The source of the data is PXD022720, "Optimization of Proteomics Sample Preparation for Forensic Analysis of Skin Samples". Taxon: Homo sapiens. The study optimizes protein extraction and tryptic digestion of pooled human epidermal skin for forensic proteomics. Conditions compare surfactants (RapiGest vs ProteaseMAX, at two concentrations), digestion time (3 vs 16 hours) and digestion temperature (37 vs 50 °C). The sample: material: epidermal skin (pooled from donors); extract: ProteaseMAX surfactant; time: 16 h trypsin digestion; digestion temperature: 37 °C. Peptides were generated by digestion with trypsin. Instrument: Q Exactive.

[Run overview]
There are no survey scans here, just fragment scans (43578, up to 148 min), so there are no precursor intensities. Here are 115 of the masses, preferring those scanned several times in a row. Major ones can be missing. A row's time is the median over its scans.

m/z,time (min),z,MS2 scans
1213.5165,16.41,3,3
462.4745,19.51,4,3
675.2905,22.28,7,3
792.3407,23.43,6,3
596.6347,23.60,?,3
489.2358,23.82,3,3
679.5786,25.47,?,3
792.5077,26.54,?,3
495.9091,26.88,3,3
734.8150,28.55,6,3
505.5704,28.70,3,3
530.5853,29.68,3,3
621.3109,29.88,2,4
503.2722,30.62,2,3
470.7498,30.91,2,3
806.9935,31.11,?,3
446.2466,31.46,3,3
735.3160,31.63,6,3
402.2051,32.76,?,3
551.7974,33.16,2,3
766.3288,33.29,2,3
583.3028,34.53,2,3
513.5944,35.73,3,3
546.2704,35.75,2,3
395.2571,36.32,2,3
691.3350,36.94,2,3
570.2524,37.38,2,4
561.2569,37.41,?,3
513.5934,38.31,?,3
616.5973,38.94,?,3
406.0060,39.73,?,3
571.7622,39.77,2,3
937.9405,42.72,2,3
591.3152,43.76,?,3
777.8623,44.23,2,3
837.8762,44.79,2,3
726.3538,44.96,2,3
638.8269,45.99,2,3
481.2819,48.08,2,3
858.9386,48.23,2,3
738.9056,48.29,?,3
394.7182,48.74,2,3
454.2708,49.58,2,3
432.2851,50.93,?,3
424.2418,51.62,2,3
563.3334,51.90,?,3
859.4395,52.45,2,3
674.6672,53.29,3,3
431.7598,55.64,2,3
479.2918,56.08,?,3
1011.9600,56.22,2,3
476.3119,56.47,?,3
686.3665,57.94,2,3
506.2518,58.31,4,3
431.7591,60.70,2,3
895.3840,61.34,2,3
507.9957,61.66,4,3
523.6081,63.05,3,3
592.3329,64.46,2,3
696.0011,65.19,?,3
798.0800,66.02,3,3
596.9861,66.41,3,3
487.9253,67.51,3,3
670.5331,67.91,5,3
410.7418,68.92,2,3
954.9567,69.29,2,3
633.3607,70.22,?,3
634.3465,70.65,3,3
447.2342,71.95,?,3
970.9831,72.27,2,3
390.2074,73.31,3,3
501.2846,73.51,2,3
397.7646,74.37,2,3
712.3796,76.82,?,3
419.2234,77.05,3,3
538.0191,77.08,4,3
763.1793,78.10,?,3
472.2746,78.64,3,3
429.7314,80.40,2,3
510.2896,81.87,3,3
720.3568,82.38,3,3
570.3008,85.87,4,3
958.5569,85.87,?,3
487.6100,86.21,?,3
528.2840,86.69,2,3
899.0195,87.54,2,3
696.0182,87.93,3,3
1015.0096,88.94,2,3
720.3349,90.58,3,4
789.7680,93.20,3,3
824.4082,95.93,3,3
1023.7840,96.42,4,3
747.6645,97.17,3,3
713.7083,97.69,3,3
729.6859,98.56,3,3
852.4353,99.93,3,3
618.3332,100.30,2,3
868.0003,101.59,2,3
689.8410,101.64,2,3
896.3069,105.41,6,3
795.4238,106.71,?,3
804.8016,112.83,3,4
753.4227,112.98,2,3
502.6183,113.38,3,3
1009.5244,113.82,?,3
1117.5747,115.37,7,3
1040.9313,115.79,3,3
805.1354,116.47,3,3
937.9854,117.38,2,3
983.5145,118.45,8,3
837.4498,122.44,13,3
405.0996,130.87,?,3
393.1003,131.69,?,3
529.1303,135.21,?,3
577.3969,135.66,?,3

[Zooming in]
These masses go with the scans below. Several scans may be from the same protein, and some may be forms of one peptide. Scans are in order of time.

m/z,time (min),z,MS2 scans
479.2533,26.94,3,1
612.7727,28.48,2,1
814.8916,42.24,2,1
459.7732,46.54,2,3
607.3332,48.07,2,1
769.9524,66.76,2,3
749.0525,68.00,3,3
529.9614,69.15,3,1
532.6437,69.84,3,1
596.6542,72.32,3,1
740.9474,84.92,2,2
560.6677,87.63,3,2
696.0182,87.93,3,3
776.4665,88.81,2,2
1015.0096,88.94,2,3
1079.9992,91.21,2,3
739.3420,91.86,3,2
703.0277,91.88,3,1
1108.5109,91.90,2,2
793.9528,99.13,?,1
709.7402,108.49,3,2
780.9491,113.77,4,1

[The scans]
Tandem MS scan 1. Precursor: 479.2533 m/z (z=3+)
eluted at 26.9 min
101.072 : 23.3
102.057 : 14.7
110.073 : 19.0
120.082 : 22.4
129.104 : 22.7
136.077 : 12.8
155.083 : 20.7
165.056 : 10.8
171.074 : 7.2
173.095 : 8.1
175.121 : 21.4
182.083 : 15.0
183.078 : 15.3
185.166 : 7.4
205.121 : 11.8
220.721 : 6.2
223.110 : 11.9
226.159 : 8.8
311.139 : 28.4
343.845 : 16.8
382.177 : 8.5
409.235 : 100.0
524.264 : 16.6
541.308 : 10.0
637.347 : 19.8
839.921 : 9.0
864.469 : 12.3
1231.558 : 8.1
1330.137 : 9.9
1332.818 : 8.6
Hits:
1) EAQAATGGIIDPHR	strong, 90%
Peak identities:
  409.235 y3
  311.139 b3-H2O
  101.072 imm Q
  175.121 y1
  637.347 y5
  110.073 imm H
  524.264 y4
  183.078 b2-H2O
  102.057 a1
  205.121 y3^2
  382.177 b4-H2O
  173.095 a2

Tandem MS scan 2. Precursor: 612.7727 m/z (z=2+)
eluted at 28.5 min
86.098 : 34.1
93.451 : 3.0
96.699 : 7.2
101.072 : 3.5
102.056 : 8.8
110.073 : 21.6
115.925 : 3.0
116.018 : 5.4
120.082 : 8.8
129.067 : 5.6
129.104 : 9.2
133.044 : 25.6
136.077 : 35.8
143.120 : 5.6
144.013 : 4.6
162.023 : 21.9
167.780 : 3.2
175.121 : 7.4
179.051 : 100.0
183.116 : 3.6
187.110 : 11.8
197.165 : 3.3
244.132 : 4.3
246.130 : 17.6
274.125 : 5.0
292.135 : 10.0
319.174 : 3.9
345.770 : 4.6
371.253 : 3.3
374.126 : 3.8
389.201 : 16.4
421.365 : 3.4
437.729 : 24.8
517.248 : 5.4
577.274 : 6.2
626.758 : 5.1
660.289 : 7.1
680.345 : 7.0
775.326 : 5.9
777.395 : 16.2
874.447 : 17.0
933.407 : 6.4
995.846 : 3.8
Hits:
1) C[+57.0215]IKDEETGLC[+57.0215]	very strong, 99%
Peak identities:
  179.051 y1
  86.098 imm L/I
  133.044 a1
  246.130 a2
  292.135 y2
  102.056 imm E
  933.407 b8
  517.248 b4
  274.125 b2
  244.132 int KD

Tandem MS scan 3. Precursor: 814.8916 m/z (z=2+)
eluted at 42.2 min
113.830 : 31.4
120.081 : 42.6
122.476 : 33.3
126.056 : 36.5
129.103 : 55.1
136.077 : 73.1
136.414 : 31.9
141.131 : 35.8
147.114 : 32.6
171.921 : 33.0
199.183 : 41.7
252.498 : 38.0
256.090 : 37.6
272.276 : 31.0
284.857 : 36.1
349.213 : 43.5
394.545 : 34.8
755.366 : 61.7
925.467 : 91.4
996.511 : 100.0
Hits:
1) QGSSC[+57.0215]IAGIYNETTK	strong, 90%
Peak identities:
  996.511 y9
  925.467 y8
  136.077 imm Y
  755.366 y6
  129.103 y1-H2O
  349.213 y3
  147.114 y1

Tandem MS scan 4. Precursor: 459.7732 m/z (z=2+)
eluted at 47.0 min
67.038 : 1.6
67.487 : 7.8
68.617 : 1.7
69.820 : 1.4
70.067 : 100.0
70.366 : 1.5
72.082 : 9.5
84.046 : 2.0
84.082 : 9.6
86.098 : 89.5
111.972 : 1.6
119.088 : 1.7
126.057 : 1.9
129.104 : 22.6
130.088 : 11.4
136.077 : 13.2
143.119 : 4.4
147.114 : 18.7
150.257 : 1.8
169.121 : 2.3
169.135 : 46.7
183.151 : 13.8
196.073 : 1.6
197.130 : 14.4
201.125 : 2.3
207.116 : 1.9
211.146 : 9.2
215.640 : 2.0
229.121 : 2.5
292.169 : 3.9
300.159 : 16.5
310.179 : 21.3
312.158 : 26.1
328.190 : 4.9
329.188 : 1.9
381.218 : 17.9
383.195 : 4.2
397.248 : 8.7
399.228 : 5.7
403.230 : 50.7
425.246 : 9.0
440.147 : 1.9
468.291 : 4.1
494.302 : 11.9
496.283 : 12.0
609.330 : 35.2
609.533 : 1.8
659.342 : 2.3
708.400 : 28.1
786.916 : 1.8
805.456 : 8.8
Hits:
1) LPVDIAYK	very strong, 99%
Peak identities:
  70.067 imm P
  86.098 imm L/I
  403.230 y7^2
  169.135 int PV-CO
  609.330 y5
  708.400 y6
  312.158 int PVD
  129.104 y1-H2O
  310.179 y2
  147.114 y1
  381.218 y3
  300.159 int DIA
  197.130 int PV
  183.151 a2
  136.077 imm Y
  496.283 int PVDIA
  494.302 y4
  130.088 y1-NH3
  84.082 imm K-NH3
  72.082 imm V
  211.146 b2
  425.246 b4
  805.456 y7
  397.248 a4
  399.228 int VDIA
  328.190 int VDI
  292.169 y2-H2O
  229.121 int DI
  659.342 int PVDIAY
  201.125 int DI-CO

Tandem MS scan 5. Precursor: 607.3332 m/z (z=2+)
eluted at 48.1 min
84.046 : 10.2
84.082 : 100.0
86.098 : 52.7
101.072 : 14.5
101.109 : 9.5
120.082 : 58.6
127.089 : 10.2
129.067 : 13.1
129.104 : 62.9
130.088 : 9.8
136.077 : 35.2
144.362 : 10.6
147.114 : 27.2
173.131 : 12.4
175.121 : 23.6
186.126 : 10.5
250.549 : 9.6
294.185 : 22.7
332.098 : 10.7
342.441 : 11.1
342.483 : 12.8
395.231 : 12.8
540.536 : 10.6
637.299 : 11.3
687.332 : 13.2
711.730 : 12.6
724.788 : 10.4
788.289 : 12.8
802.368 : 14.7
Hits:
1) KGLIDYETFK	very strong, 99%
Peak identities:
  84.082 imm K-NH3
  129.104 y1-H2O
  120.082 imm F
  86.098 imm L/I
  136.077 imm Y
  147.114 y1
  294.185 y2
  802.368 y6
  687.332 y5
  395.231 y3
  186.126 b2
  84.046 imm E-H2O
  130.088 y1-NH3
  101.109 a1

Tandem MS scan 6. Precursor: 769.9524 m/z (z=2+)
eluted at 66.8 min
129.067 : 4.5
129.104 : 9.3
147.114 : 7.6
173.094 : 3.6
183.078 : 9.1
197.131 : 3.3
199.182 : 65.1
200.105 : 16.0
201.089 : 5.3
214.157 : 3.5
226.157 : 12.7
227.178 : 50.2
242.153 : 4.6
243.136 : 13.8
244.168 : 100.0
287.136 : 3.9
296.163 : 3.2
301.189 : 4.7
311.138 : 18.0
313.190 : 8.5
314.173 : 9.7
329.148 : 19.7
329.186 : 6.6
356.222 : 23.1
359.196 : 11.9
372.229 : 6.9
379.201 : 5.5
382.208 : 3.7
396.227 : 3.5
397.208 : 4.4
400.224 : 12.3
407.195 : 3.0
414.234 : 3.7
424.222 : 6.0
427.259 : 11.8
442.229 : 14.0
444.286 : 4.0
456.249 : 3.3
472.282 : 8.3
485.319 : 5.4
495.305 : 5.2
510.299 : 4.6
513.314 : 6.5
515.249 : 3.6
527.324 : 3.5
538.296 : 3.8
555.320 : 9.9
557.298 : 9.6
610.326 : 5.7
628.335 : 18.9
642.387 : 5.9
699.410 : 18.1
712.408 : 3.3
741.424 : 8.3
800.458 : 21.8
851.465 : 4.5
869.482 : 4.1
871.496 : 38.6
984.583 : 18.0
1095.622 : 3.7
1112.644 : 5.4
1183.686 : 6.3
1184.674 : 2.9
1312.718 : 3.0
Hits:
1) LLEAQIATGGIIDPK	very strong, 99%
Peak identities:
  244.168 y2
  199.182 a2
  227.178 b2
  871.496 y9
  356.222 b3
  800.458 y8
  329.148 int EAQ
  699.410 y7
  311.138 int EAQ-H2O
  984.583 y10
  200.105 int AQ
  243.136 int LE
  226.157 y2-H2O
  359.196 y3
  427.259 b4
  555.320 b5
  314.173 int LEA
  129.104 y1-H2O
  183.078 int EA-H2O
  313.190 int AQI
  472.282 y4
  147.114 y1
  329.186 int TGGI
  1183.686 y12
  642.387 y6
  1112.644 y11
  201.089 int EA
  242.153 int QI
  287.136 int ATGG
  538.296 b5-NH3
  1095.622 y11-NH3
  173.094 int AT
  527.324 a5
  214.157 int QI-CO
  296.163 int LEA-H2O
  1312.718 y13

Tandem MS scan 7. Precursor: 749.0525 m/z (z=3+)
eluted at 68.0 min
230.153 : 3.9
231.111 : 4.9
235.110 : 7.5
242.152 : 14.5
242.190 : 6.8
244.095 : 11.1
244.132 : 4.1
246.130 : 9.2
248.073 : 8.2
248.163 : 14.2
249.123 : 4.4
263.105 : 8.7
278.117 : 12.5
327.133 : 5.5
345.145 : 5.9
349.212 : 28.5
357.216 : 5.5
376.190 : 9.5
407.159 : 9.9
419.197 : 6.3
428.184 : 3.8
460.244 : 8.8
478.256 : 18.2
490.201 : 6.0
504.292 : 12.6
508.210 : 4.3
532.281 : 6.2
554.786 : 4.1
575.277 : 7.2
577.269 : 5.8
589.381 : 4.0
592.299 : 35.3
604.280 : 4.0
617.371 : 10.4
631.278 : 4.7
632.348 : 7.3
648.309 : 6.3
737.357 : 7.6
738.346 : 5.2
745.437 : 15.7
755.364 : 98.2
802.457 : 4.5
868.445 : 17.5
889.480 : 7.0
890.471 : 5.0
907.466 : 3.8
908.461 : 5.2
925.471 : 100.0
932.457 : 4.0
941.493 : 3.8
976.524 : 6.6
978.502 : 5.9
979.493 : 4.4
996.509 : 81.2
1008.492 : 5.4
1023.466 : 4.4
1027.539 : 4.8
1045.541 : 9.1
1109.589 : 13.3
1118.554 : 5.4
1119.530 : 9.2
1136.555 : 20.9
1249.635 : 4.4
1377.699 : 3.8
Relative to scan 3, the neutral mass is about 616.37 Da heavier. The peaks in common include scan 3's y3, y6, y8 and y9.
Hits:
1) IKDFLQGSSC[+57.0215]IAGIYNETTK	very strong, 99%
Peak identities:
  925.471 y8
  755.364 y6
  996.509 y9
  592.299 y5
  349.212 y3
  1136.555 b10
  478.256 y4
  868.445 y7
  745.437 b6
  242.152 int LQ
  248.163 y2
  1109.589 y10
  504.292 b4
  278.117 int YN
  244.095 int NE
  617.371 b5
  407.159 int YNE
  376.190 int DFL
  1119.530 b10-NH3
  460.244 y4-H2O
  263.105 int DF
  248.073 int SC[+57.0215]
  737.357 y6-H2O
  235.110 int DF-CO
  575.277 y5-NH3
  889.480 b8
  242.190 b2
  976.524 b9
  345.145 int NET
  978.502 y9-H2O
  357.216 b3
  327.133 int NET-H2O
  1118.554 b10-H2O
  738.346 y6-NH3
  802.457 b7
  979.493 y9-NH3
  1249.635 b11
  508.210 int YNET
  244.132 b4-NH3^2
  230.153 y2-H2O
  1377.699 b13
  907.466 y8-H2O

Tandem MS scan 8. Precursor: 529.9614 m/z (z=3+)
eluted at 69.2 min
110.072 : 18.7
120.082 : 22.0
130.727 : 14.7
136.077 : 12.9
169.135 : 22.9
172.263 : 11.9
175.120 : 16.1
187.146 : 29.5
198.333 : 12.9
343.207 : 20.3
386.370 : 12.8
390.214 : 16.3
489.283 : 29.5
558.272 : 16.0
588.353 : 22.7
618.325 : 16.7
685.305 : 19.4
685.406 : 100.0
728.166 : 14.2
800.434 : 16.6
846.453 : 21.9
Hits:
1) QAATGFIVDPVSNLR	strong, 90%
Peak identities:
  685.406 y6
  489.283 y4
  588.353 y5
  120.082 imm F
  343.207 y6^2
  800.434 y7
  175.120 y1
  558.272 b6-H2O

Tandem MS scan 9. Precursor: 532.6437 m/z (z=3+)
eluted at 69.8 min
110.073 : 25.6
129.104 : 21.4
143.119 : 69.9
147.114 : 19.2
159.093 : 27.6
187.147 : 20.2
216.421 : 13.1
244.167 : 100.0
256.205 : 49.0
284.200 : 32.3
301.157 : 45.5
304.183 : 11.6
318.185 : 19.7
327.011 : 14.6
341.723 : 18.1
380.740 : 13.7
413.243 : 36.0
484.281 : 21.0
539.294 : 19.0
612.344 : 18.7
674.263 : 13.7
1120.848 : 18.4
Hits:
1) [+57.0215]-LLEAQIATGGIIDPK	weak, 40%
Peak identities:
  244.167 y2
  143.119 a1
  256.205 a2
  413.243 b3
  284.200 b2
  129.104 y1-H2O
  484.281 b4
  147.114 y1
  612.344 b5

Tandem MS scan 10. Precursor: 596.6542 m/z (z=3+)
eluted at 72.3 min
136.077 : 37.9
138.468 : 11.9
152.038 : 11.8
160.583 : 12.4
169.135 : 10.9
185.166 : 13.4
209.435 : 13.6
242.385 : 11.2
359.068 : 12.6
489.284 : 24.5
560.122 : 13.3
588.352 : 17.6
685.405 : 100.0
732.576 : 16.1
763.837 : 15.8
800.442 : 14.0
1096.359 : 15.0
Against scan 8, the neutral mass is about 200.08 Da heavier. Shared peaks include scan 8's y4, y5, y6 and y7.
Hits:
1) EAQAATGFIVDPVSNLR	strong, 90%
Peak identities:
  685.405 y6
  489.284 y4
  588.352 y5
  800.442 y7

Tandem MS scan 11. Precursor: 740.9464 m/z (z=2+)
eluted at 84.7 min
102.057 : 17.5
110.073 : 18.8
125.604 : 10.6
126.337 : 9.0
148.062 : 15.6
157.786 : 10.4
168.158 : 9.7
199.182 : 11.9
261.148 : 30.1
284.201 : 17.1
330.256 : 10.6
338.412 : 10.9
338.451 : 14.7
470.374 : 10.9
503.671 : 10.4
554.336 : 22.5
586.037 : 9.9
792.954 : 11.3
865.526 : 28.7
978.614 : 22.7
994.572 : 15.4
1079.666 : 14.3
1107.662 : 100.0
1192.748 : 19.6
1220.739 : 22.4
Hits:
1) IGLVRPGTALELLE	strong, 90%
Peak identities:
  1107.662 b11
  261.148 y2
  865.526 b9
  978.614 b10
  554.336 b11^2
  1220.739 b12
  1192.748 a12
  102.057 imm E
  284.201 b3
  148.062 y1
  1079.666 a11

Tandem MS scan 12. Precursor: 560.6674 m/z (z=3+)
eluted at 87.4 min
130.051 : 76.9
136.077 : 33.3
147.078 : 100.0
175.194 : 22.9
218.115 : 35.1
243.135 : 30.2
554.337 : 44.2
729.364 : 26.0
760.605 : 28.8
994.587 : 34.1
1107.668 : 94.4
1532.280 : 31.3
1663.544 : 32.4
Hits:
1) IGLVRPGTALELLEAQ	weak, 60%
Peak identities:
  147.078 y1
  1107.668 b11
  130.051 y1-NH3
  554.337 b11^2
  218.115 y2
  243.135 int LE

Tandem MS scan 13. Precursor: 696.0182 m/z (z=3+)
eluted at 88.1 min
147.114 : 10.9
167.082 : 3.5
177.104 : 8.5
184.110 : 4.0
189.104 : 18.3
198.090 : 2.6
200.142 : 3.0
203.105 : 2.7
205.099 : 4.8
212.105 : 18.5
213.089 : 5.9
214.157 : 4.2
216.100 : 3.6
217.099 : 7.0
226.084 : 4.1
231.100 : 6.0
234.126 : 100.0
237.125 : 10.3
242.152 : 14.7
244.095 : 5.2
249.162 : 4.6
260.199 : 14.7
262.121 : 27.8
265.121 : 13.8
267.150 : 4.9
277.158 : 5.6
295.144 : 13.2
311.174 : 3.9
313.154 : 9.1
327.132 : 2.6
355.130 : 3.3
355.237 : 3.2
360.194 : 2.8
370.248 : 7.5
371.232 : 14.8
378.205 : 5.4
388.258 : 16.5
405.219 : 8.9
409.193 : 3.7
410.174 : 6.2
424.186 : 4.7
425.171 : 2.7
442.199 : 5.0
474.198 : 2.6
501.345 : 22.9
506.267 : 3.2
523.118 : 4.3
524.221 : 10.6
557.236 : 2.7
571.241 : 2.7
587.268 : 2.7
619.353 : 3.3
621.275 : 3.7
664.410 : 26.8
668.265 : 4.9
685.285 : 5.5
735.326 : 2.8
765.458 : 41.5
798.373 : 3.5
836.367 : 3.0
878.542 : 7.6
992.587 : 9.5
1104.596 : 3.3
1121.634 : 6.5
Hits:
1) [+57.0215]-GFFDPNTEENLTYLQLK	moderate, 70%
Peak identities:
  234.126 a2
  765.458 y6
  262.121 b2
  664.410 y5
  501.345 y4
  212.105 int PN
  388.258 y3
  371.232 y3-NH3
  260.199 y2
  242.152 int LQ
  265.121 int TY
  295.144 int FF
  147.114 y1
  524.221 b4
  237.125 int TY-CO
  992.587 y8
  313.154 int PNT
  405.219 int YLQ
  878.542 y7
  370.248 y3-H2O
  1121.634 y9
  410.174 int FFD
  231.100 int TE
  213.089 int DP
  277.158 int YL
  685.285 int PNTEEN
  378.205 int LTY
  244.095 int EN
  442.199 int PNTE
  267.150 int FF-CO
  249.162 int YL-CO
  214.157 int LQ-CO
  226.084 int EN-H2O
  184.110 int PN-CO
  621.275 b5
  409.193 b3
  216.100 int NT
  1104.596 y9-NH3
  506.267 int TYLQ
  355.237 int LQL
  836.367 b7
  360.194 int LTY-H2O
  203.105 int TE-CO
  571.241 int PNTEE
  327.132 int DPN
  198.090 int NT-H2O

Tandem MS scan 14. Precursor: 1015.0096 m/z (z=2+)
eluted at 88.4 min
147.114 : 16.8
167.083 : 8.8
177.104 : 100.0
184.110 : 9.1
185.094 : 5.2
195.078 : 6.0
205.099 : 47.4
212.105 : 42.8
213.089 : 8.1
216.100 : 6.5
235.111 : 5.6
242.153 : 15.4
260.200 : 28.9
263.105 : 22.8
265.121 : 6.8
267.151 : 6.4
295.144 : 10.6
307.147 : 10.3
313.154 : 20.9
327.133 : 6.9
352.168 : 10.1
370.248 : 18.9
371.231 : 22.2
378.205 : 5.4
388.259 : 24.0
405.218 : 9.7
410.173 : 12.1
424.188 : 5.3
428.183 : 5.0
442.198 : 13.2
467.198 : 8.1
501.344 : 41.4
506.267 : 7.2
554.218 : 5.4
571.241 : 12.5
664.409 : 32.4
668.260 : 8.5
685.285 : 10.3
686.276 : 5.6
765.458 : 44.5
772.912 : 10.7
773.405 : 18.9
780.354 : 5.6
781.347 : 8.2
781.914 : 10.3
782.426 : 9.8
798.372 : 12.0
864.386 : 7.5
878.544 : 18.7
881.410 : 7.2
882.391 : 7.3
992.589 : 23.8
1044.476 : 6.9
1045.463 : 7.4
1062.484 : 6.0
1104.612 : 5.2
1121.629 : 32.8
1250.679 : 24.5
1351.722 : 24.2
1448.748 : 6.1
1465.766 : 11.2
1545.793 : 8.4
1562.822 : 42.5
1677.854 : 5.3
Hits:
1) GFFDPNTEENLTYLQLK	very strong, 99%
Peak identities:
  177.104 a2
  205.099 b2
  765.458 y6
  212.105 int PN
  1562.822 y13
  501.344 y4
  1121.629 y9
  664.409 y5
  260.200 y2
  1250.679 y10
  1351.722 y11
  388.259 y3
  992.589 y8
  263.105 int FD
  371.231 y3-NH3
  313.154 int PNT
  773.405 y13-NH3^2
  370.248 y3-H2O
  878.544 y7
  147.114 y1
  242.153 int LQ
  442.198 int PNTE
  571.241 int PNTEE
  410.173 int FFD
  1465.766 y12
  772.912 y13-H2O^2
  295.144 int PNT-H2O
  781.914 y13^2
  685.285 int PNTEEN
  352.168 b3
  405.218 int YLQ
  184.110 int PN-CO
  1545.793 y13-NH3
  213.089 int DP
  467.198 b4
  506.267 int TYLQ
  327.133 int DPN
  265.121 int TY
  216.100 int NT
  1448.748 y12-NH3
  235.111 int FD-CO
  378.205 int LTY
  1677.854 y14
  185.094 int DP-CO
  1104.612 y9-NH3
  428.183 int DPNT

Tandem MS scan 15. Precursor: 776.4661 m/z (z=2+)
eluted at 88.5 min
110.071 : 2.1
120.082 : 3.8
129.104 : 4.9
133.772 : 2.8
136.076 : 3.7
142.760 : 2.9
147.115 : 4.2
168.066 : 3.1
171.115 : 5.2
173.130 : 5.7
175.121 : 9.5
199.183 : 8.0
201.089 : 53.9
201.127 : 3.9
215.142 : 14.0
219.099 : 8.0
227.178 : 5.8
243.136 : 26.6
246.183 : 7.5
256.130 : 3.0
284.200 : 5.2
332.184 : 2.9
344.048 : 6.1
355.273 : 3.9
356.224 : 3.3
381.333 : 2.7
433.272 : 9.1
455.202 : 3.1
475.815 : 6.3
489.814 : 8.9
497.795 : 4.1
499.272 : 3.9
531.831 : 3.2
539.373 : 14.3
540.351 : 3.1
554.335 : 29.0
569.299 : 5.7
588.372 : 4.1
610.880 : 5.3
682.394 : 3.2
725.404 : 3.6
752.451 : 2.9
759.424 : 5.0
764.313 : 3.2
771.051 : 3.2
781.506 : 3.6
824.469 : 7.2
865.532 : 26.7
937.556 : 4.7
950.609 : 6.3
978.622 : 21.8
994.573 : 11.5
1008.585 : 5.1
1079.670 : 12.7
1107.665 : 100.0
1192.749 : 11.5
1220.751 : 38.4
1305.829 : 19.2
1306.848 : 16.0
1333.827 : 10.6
Relative to scan 11, this peptide measures about 71.04 Da heavier. Recurring here: that scan's b3, b9, b10, b11, b11^2 and b12. Moved by the same mass: scan 11's y1 to 219.099 (y2 here), y2 to 332.184 (y3 here).
Hits:
1) IGLVRPGTALELLEA	very strong, 99%
Peak identities:
  1107.665 b11
  201.089 y2-H2O
  1220.751 b12
  554.335 b11^2
  865.532 b9
  243.136 int LE
  978.622 b10
  539.373 b5
  215.142 int LE-CO
  1079.670 a11
  1192.749 a12
  1333.827 b13
  433.272 b9^2
  489.814 b10^2
  219.099 y2
  199.183 int LL-CO
  227.178 int LL
  569.299 int PGTALE
  610.880 b12^2
  284.200 b3
  171.115 b2
  356.224 int LEL
  256.130 int PGT
  332.184 y3

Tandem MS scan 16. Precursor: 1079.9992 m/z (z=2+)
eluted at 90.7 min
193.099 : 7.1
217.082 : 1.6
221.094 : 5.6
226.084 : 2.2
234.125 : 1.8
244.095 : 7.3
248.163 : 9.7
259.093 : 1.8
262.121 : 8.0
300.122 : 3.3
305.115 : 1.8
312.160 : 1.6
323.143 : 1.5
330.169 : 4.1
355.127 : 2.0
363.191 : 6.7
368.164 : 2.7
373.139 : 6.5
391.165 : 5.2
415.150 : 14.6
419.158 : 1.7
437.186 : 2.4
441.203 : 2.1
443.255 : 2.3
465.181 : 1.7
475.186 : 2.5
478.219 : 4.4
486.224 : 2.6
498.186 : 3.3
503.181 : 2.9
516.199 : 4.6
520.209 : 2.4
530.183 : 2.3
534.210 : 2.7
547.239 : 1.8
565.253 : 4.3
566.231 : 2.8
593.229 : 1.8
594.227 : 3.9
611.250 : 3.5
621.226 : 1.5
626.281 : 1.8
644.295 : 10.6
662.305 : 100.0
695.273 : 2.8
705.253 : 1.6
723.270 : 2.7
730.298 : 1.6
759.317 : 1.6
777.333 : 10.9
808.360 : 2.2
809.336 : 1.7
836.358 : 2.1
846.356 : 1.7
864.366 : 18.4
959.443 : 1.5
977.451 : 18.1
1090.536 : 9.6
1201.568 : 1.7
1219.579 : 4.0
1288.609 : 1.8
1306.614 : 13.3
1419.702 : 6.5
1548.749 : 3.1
Hits:
1) GYFNEELSEILSDPSDDTK	very strong, 99%
Peak identities:
  662.305 y6
  864.366 y8
  977.451 y9
  415.150 int DPSD
  1306.614 y12
  777.333 y7
  644.295 y6-H2O
  248.163 y2
  1090.536 y10
  262.121 int FN
  244.095 int NE
  193.099 a2
  363.191 y3
  1419.702 y13
  373.139 int NEE
  221.094 b2
  391.165 int FNE
  516.199 int PSDDT
  478.219 y4
  565.253 y5
  330.169 int ELS
  1219.579 y11
  594.227 b5-NH3
  611.250 b5
  300.122 int SDP
  1548.749 y14
  368.164 b3
  723.270 b6-NH3
  486.224 int NEEL
  520.209 int FNEE
  443.255 int LSEI
  226.084 int NE-H2O
  836.358 b7-NH3
  355.127 int NEE-H2O
  1288.609 y12-H2O
  234.125 int FN-CO
  547.239 y5-H2O
  259.093 int EE
  1201.568 y11-H2O
  465.181 b4-NH3
  846.356 y8-H2O
  217.082 int SE
  312.160 int ELS-H2O
  759.317 y7-H2O
  959.443 y9-H2O

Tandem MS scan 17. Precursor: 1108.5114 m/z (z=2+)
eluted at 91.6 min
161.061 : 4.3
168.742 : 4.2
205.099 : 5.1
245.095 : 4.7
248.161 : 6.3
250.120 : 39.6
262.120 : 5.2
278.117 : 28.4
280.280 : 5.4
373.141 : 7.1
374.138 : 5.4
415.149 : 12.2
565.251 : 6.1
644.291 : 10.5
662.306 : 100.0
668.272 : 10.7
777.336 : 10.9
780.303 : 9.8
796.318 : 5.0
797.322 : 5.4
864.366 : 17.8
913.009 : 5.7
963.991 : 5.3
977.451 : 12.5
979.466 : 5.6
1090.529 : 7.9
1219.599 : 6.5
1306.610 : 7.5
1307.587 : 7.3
Compared with scan 16, this peptide measures about 57.02 Da heavier. Shared peaks include that scan's y2, y5, y6, y7, y8, y9, y10 and y12. Moved by the same mass: scan 16's b2 to 278.117, b5 to 668.272.
Hits:
1) [+57.0215]-GYFNEELSEILSDPSDDTK	moderate, 70%
Peak identities:
  662.306 y6
  250.120 a2
  278.117 b2
  864.366 y8
  977.451 y9
  415.149 int DPSD
  777.336 y7
  668.272 b5
  644.291 y6-H2O
  1090.529 y10
  1306.610 y12
  373.141 int NEE
  248.161 y2
  565.251 y5
  797.322 b6
  262.120 int FN

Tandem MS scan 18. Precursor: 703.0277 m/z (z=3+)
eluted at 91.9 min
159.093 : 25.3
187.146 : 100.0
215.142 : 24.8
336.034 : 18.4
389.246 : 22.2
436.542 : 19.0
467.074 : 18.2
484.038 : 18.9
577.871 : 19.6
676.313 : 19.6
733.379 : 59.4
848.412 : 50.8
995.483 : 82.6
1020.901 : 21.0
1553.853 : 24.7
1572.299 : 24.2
Hits:
1) TLEESSPIAAIFDTENLEK	strong, 90%
Peak identities:
  187.146 a2
  995.483 y8
  733.379 y6
  848.412 y7
  215.142 b2
  389.246 y3

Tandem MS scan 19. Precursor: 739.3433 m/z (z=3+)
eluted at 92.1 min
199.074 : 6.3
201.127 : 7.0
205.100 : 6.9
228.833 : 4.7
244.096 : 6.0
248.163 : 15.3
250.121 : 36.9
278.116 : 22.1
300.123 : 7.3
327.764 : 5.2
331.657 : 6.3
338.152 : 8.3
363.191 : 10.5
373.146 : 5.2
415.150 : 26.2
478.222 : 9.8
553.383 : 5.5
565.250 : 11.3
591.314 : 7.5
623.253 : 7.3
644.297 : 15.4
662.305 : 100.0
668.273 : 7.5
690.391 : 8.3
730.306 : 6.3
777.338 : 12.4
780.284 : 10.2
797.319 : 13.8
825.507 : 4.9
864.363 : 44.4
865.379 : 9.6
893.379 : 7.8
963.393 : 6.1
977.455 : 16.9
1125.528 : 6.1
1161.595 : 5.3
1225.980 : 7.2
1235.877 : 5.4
Compared with scan 16, this peptide measures about 57.02 Da heavier. Recurring here: scan 16's y2, y3, y4, y5, y6, y7, y8 and y9. Shifted by that mass: scan 16's b2 to 278.116, b5 to 668.273.
Hits:
1) [+57.0215]-GYFNEELSEILSDPSDDTK	moderate, 70%
Peak identities:
  662.305 y6
  864.363 y8
  250.121 a2
  415.150 int DPSD
  278.116 b2
  977.455 y9
  644.297 y6-H2O
  248.163 y2
  797.319 b6
  777.338 y7
  565.250 y5
  363.191 y3
  780.284 b6-NH3
  478.222 y4
  893.379 b7-NH3
  668.273 b5
  300.123 int SDP
  201.127 int LS
  331.657 y6^2
  244.096 int NE

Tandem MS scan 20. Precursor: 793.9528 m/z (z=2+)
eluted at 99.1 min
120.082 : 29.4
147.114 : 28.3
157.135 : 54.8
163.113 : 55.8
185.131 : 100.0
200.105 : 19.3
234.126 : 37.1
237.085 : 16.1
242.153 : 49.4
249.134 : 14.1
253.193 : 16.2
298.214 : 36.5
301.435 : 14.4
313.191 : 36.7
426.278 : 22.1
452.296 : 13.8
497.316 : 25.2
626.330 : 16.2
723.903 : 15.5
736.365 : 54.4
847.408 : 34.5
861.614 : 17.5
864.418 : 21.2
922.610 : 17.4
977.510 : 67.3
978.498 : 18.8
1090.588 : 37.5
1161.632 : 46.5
Hits:
1) ALLQAILQTEDMLK	very strong, 99%
Peak identities:
  185.131 b2
  977.510 y8
  157.135 a2
  736.365 y6
  242.153 int LQ
  1161.632 y10
  1090.588 y9
  313.191 int LQA
  298.214 b3
  847.408 y7-NH3
  147.114 y1
  497.316 b5
  426.278 b4
  864.418 y7
  200.105 int QA

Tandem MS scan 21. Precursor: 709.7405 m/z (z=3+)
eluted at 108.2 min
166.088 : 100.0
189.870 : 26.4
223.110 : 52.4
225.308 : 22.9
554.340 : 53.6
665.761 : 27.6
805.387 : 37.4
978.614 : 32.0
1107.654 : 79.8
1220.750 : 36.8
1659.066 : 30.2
Compared with scan 15, this peptide measures about 575.28 Da heavier. Shared peaks include that scan's b10, b11, b11^2 and b12.
Hits:
1) IGLVRPGTALELLEAQAATGF	strong, 90%
Peak identities:
  166.088 y1
  1107.654 b11
  554.340 b11^2
  223.110 y2
  1220.750 b12
  978.614 b10

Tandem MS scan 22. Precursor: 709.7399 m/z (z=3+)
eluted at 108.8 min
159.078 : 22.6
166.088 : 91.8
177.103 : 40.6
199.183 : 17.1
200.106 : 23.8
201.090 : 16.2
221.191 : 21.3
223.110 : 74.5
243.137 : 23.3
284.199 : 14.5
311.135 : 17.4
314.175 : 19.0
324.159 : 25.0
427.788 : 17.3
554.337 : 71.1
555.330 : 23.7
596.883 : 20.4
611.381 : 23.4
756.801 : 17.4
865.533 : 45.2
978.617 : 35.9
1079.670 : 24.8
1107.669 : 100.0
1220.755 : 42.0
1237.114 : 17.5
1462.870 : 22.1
Same precursor as scan 21. The peaks in common include scan 21's b10, b11, b11^2, b12, y1 and y2.
Hits:
1) IGLVRPGTALELLEAQAATGF	strong, 90%
Peak identities:
  1107.669 b11
  166.088 y1
  223.110 y2
  554.337 b11^2
  865.533 b9
  1220.755 b12
  978.617 b10
  324.159 y3
  1079.670 a11
  200.106 int AQ
  243.137 int LE
  159.078 int GT
  1462.870 b14
  314.175 int ALE
  201.090 int EA
  284.199 b3

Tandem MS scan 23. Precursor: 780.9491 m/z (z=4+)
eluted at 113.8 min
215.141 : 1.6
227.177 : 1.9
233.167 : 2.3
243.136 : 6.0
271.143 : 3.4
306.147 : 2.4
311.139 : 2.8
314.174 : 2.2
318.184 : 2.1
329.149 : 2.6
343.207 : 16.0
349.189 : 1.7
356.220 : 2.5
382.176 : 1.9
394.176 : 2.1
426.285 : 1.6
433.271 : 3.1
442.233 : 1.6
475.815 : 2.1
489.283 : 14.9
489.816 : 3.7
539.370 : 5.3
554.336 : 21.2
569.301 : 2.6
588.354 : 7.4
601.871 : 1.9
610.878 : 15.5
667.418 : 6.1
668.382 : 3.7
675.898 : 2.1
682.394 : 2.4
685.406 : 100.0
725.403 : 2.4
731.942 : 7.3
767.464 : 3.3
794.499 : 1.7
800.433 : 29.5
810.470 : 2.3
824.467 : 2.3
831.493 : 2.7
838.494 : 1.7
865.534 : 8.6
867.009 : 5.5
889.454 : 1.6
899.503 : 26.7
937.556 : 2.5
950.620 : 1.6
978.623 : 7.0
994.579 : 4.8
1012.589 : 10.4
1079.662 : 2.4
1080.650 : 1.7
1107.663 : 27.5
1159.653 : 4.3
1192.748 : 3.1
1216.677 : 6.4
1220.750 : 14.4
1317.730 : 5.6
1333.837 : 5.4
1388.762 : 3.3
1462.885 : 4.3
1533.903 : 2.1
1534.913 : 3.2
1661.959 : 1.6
Compared with scan 21, this peptide measures about 993.57 Da heavier. The peaks in common include that scan's b10, b11, b11^2 and b12. Moved by the same mass: that scan's y1 to 1159.653 (y10 here), y2 to 1216.677 (y11 here).
Hits:
1) IGLVRPGTALELLEAQAATGFIVDPVSNLR	very strong, 99%
Peak identities:
  685.406 y6
  800.433 y7
  1107.663 b11
  899.503 y8
  554.336 b11^2
  343.207 y6^2
  610.878 b12^2
  489.283 y4
  1220.750 b12
  1012.589 y9
  865.534 b9
  588.354 y5
  731.942 b14^2
  978.623 b10
  1216.677 y11
  667.418 b13^2
  243.136 int LE
  1317.730 y12
  867.009 b17^2
  1333.837 b13
  539.370 b5
  994.579 y9-H2O
  1462.885 b14
  1159.653 y10
  489.816 b10^2
  668.382 y6-NH3
  271.143 int AQA
  767.464 b15^2
  1388.762 y13
  1534.913 b15 13C
  433.271 b9^2
  1192.748 a12
  311.139 int EAQ-H2O
  831.493 b16^2
  569.301 int PGTALE
  329.149 int EAQ
  356.220 int LEL
  306.147 int TGF
  1079.662 a11
  314.174 int ALE
  1533.903 b15
  318.184 int GFI
  601.871 b12-H2O^2
  227.177 int LL
  794.499 b8
  442.233 int LEAQ
  1661.959 b16
  950.620 a10
  215.141 int LE-CO
  426.285 int GLVR

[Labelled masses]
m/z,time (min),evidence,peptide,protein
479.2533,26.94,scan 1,EAQAATGGIIDPHR,DSP
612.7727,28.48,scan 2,C[+57.0215]IKDEETGLC[+57.0215],DSP
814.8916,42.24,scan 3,QGSSC[+57.0215]IAGIYNETTK,DSP
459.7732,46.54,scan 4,LPVDIAYK,DSP
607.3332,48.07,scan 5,KGLIDYETFK,DSP
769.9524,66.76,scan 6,LLEAQIATGGIIDPK,DSP
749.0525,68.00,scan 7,IKDFLQGSSC[+57.0215]IAGIYNETTK,DSP
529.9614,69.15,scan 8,QAATGFIVDPVSNLR,DSP
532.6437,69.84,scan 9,[+57.0215]-LLEAQIATGGIIDPK (only a guess),"DSP, if the peptide is right"
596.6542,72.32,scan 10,EAQAATGFIVDPVSNLR,DSP
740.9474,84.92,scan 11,IGLVRPGTALELLE,DSP
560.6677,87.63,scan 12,IGLVRPGTALELLEAQ (uncertain),"DSP, if the peptide is right"
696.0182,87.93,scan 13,[+57.0215]-GFFDPNTEENLTYLQLK (uncertain),"DSP, if the peptide is right"
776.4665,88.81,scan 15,IGLVRPGTALELLEA,DSP
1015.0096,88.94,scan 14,GFFDPNTEENLTYLQLK,DSP
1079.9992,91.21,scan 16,GYFNEELSEILSDPSDDTK,DSP
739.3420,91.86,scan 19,[+57.0215]-GYFNEELSEILSDPSDDTK (uncertain),"DSP, if the peptide is right"
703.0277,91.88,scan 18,TLEESSPIAAIFDTENLEK,DSP
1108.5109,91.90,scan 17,[+57.0215]-GYFNEELSEILSDPSDDTK (uncertain),"DSP, if the peptide is right"
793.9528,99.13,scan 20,ALLQAILQTEDMLK,DSP
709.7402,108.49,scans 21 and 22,IGLVRPGTALELLEAQAATGF,DSP
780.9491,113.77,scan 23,IGLVRPGTALELLEAQAATGFIVDPVSNLR,DSP

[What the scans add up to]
- Scans 1, 2, 3, 4, 5, 6, 7, 8, 10, 11, 14, 15, 16, 18, 20, 21, 22 and 23: 17 peptides of Desmoplakin (DSP, P15924). These scans cover residues 772-785, 2050-2063, 2250-2269, 2280-2309, 2367-2381, 2386-2393, 2395-2430, 2433-2442, 2485-2494 and 2612-2630 of its 2871 residues. Scans 9, 12, 13, 17 and 19 may belong here too.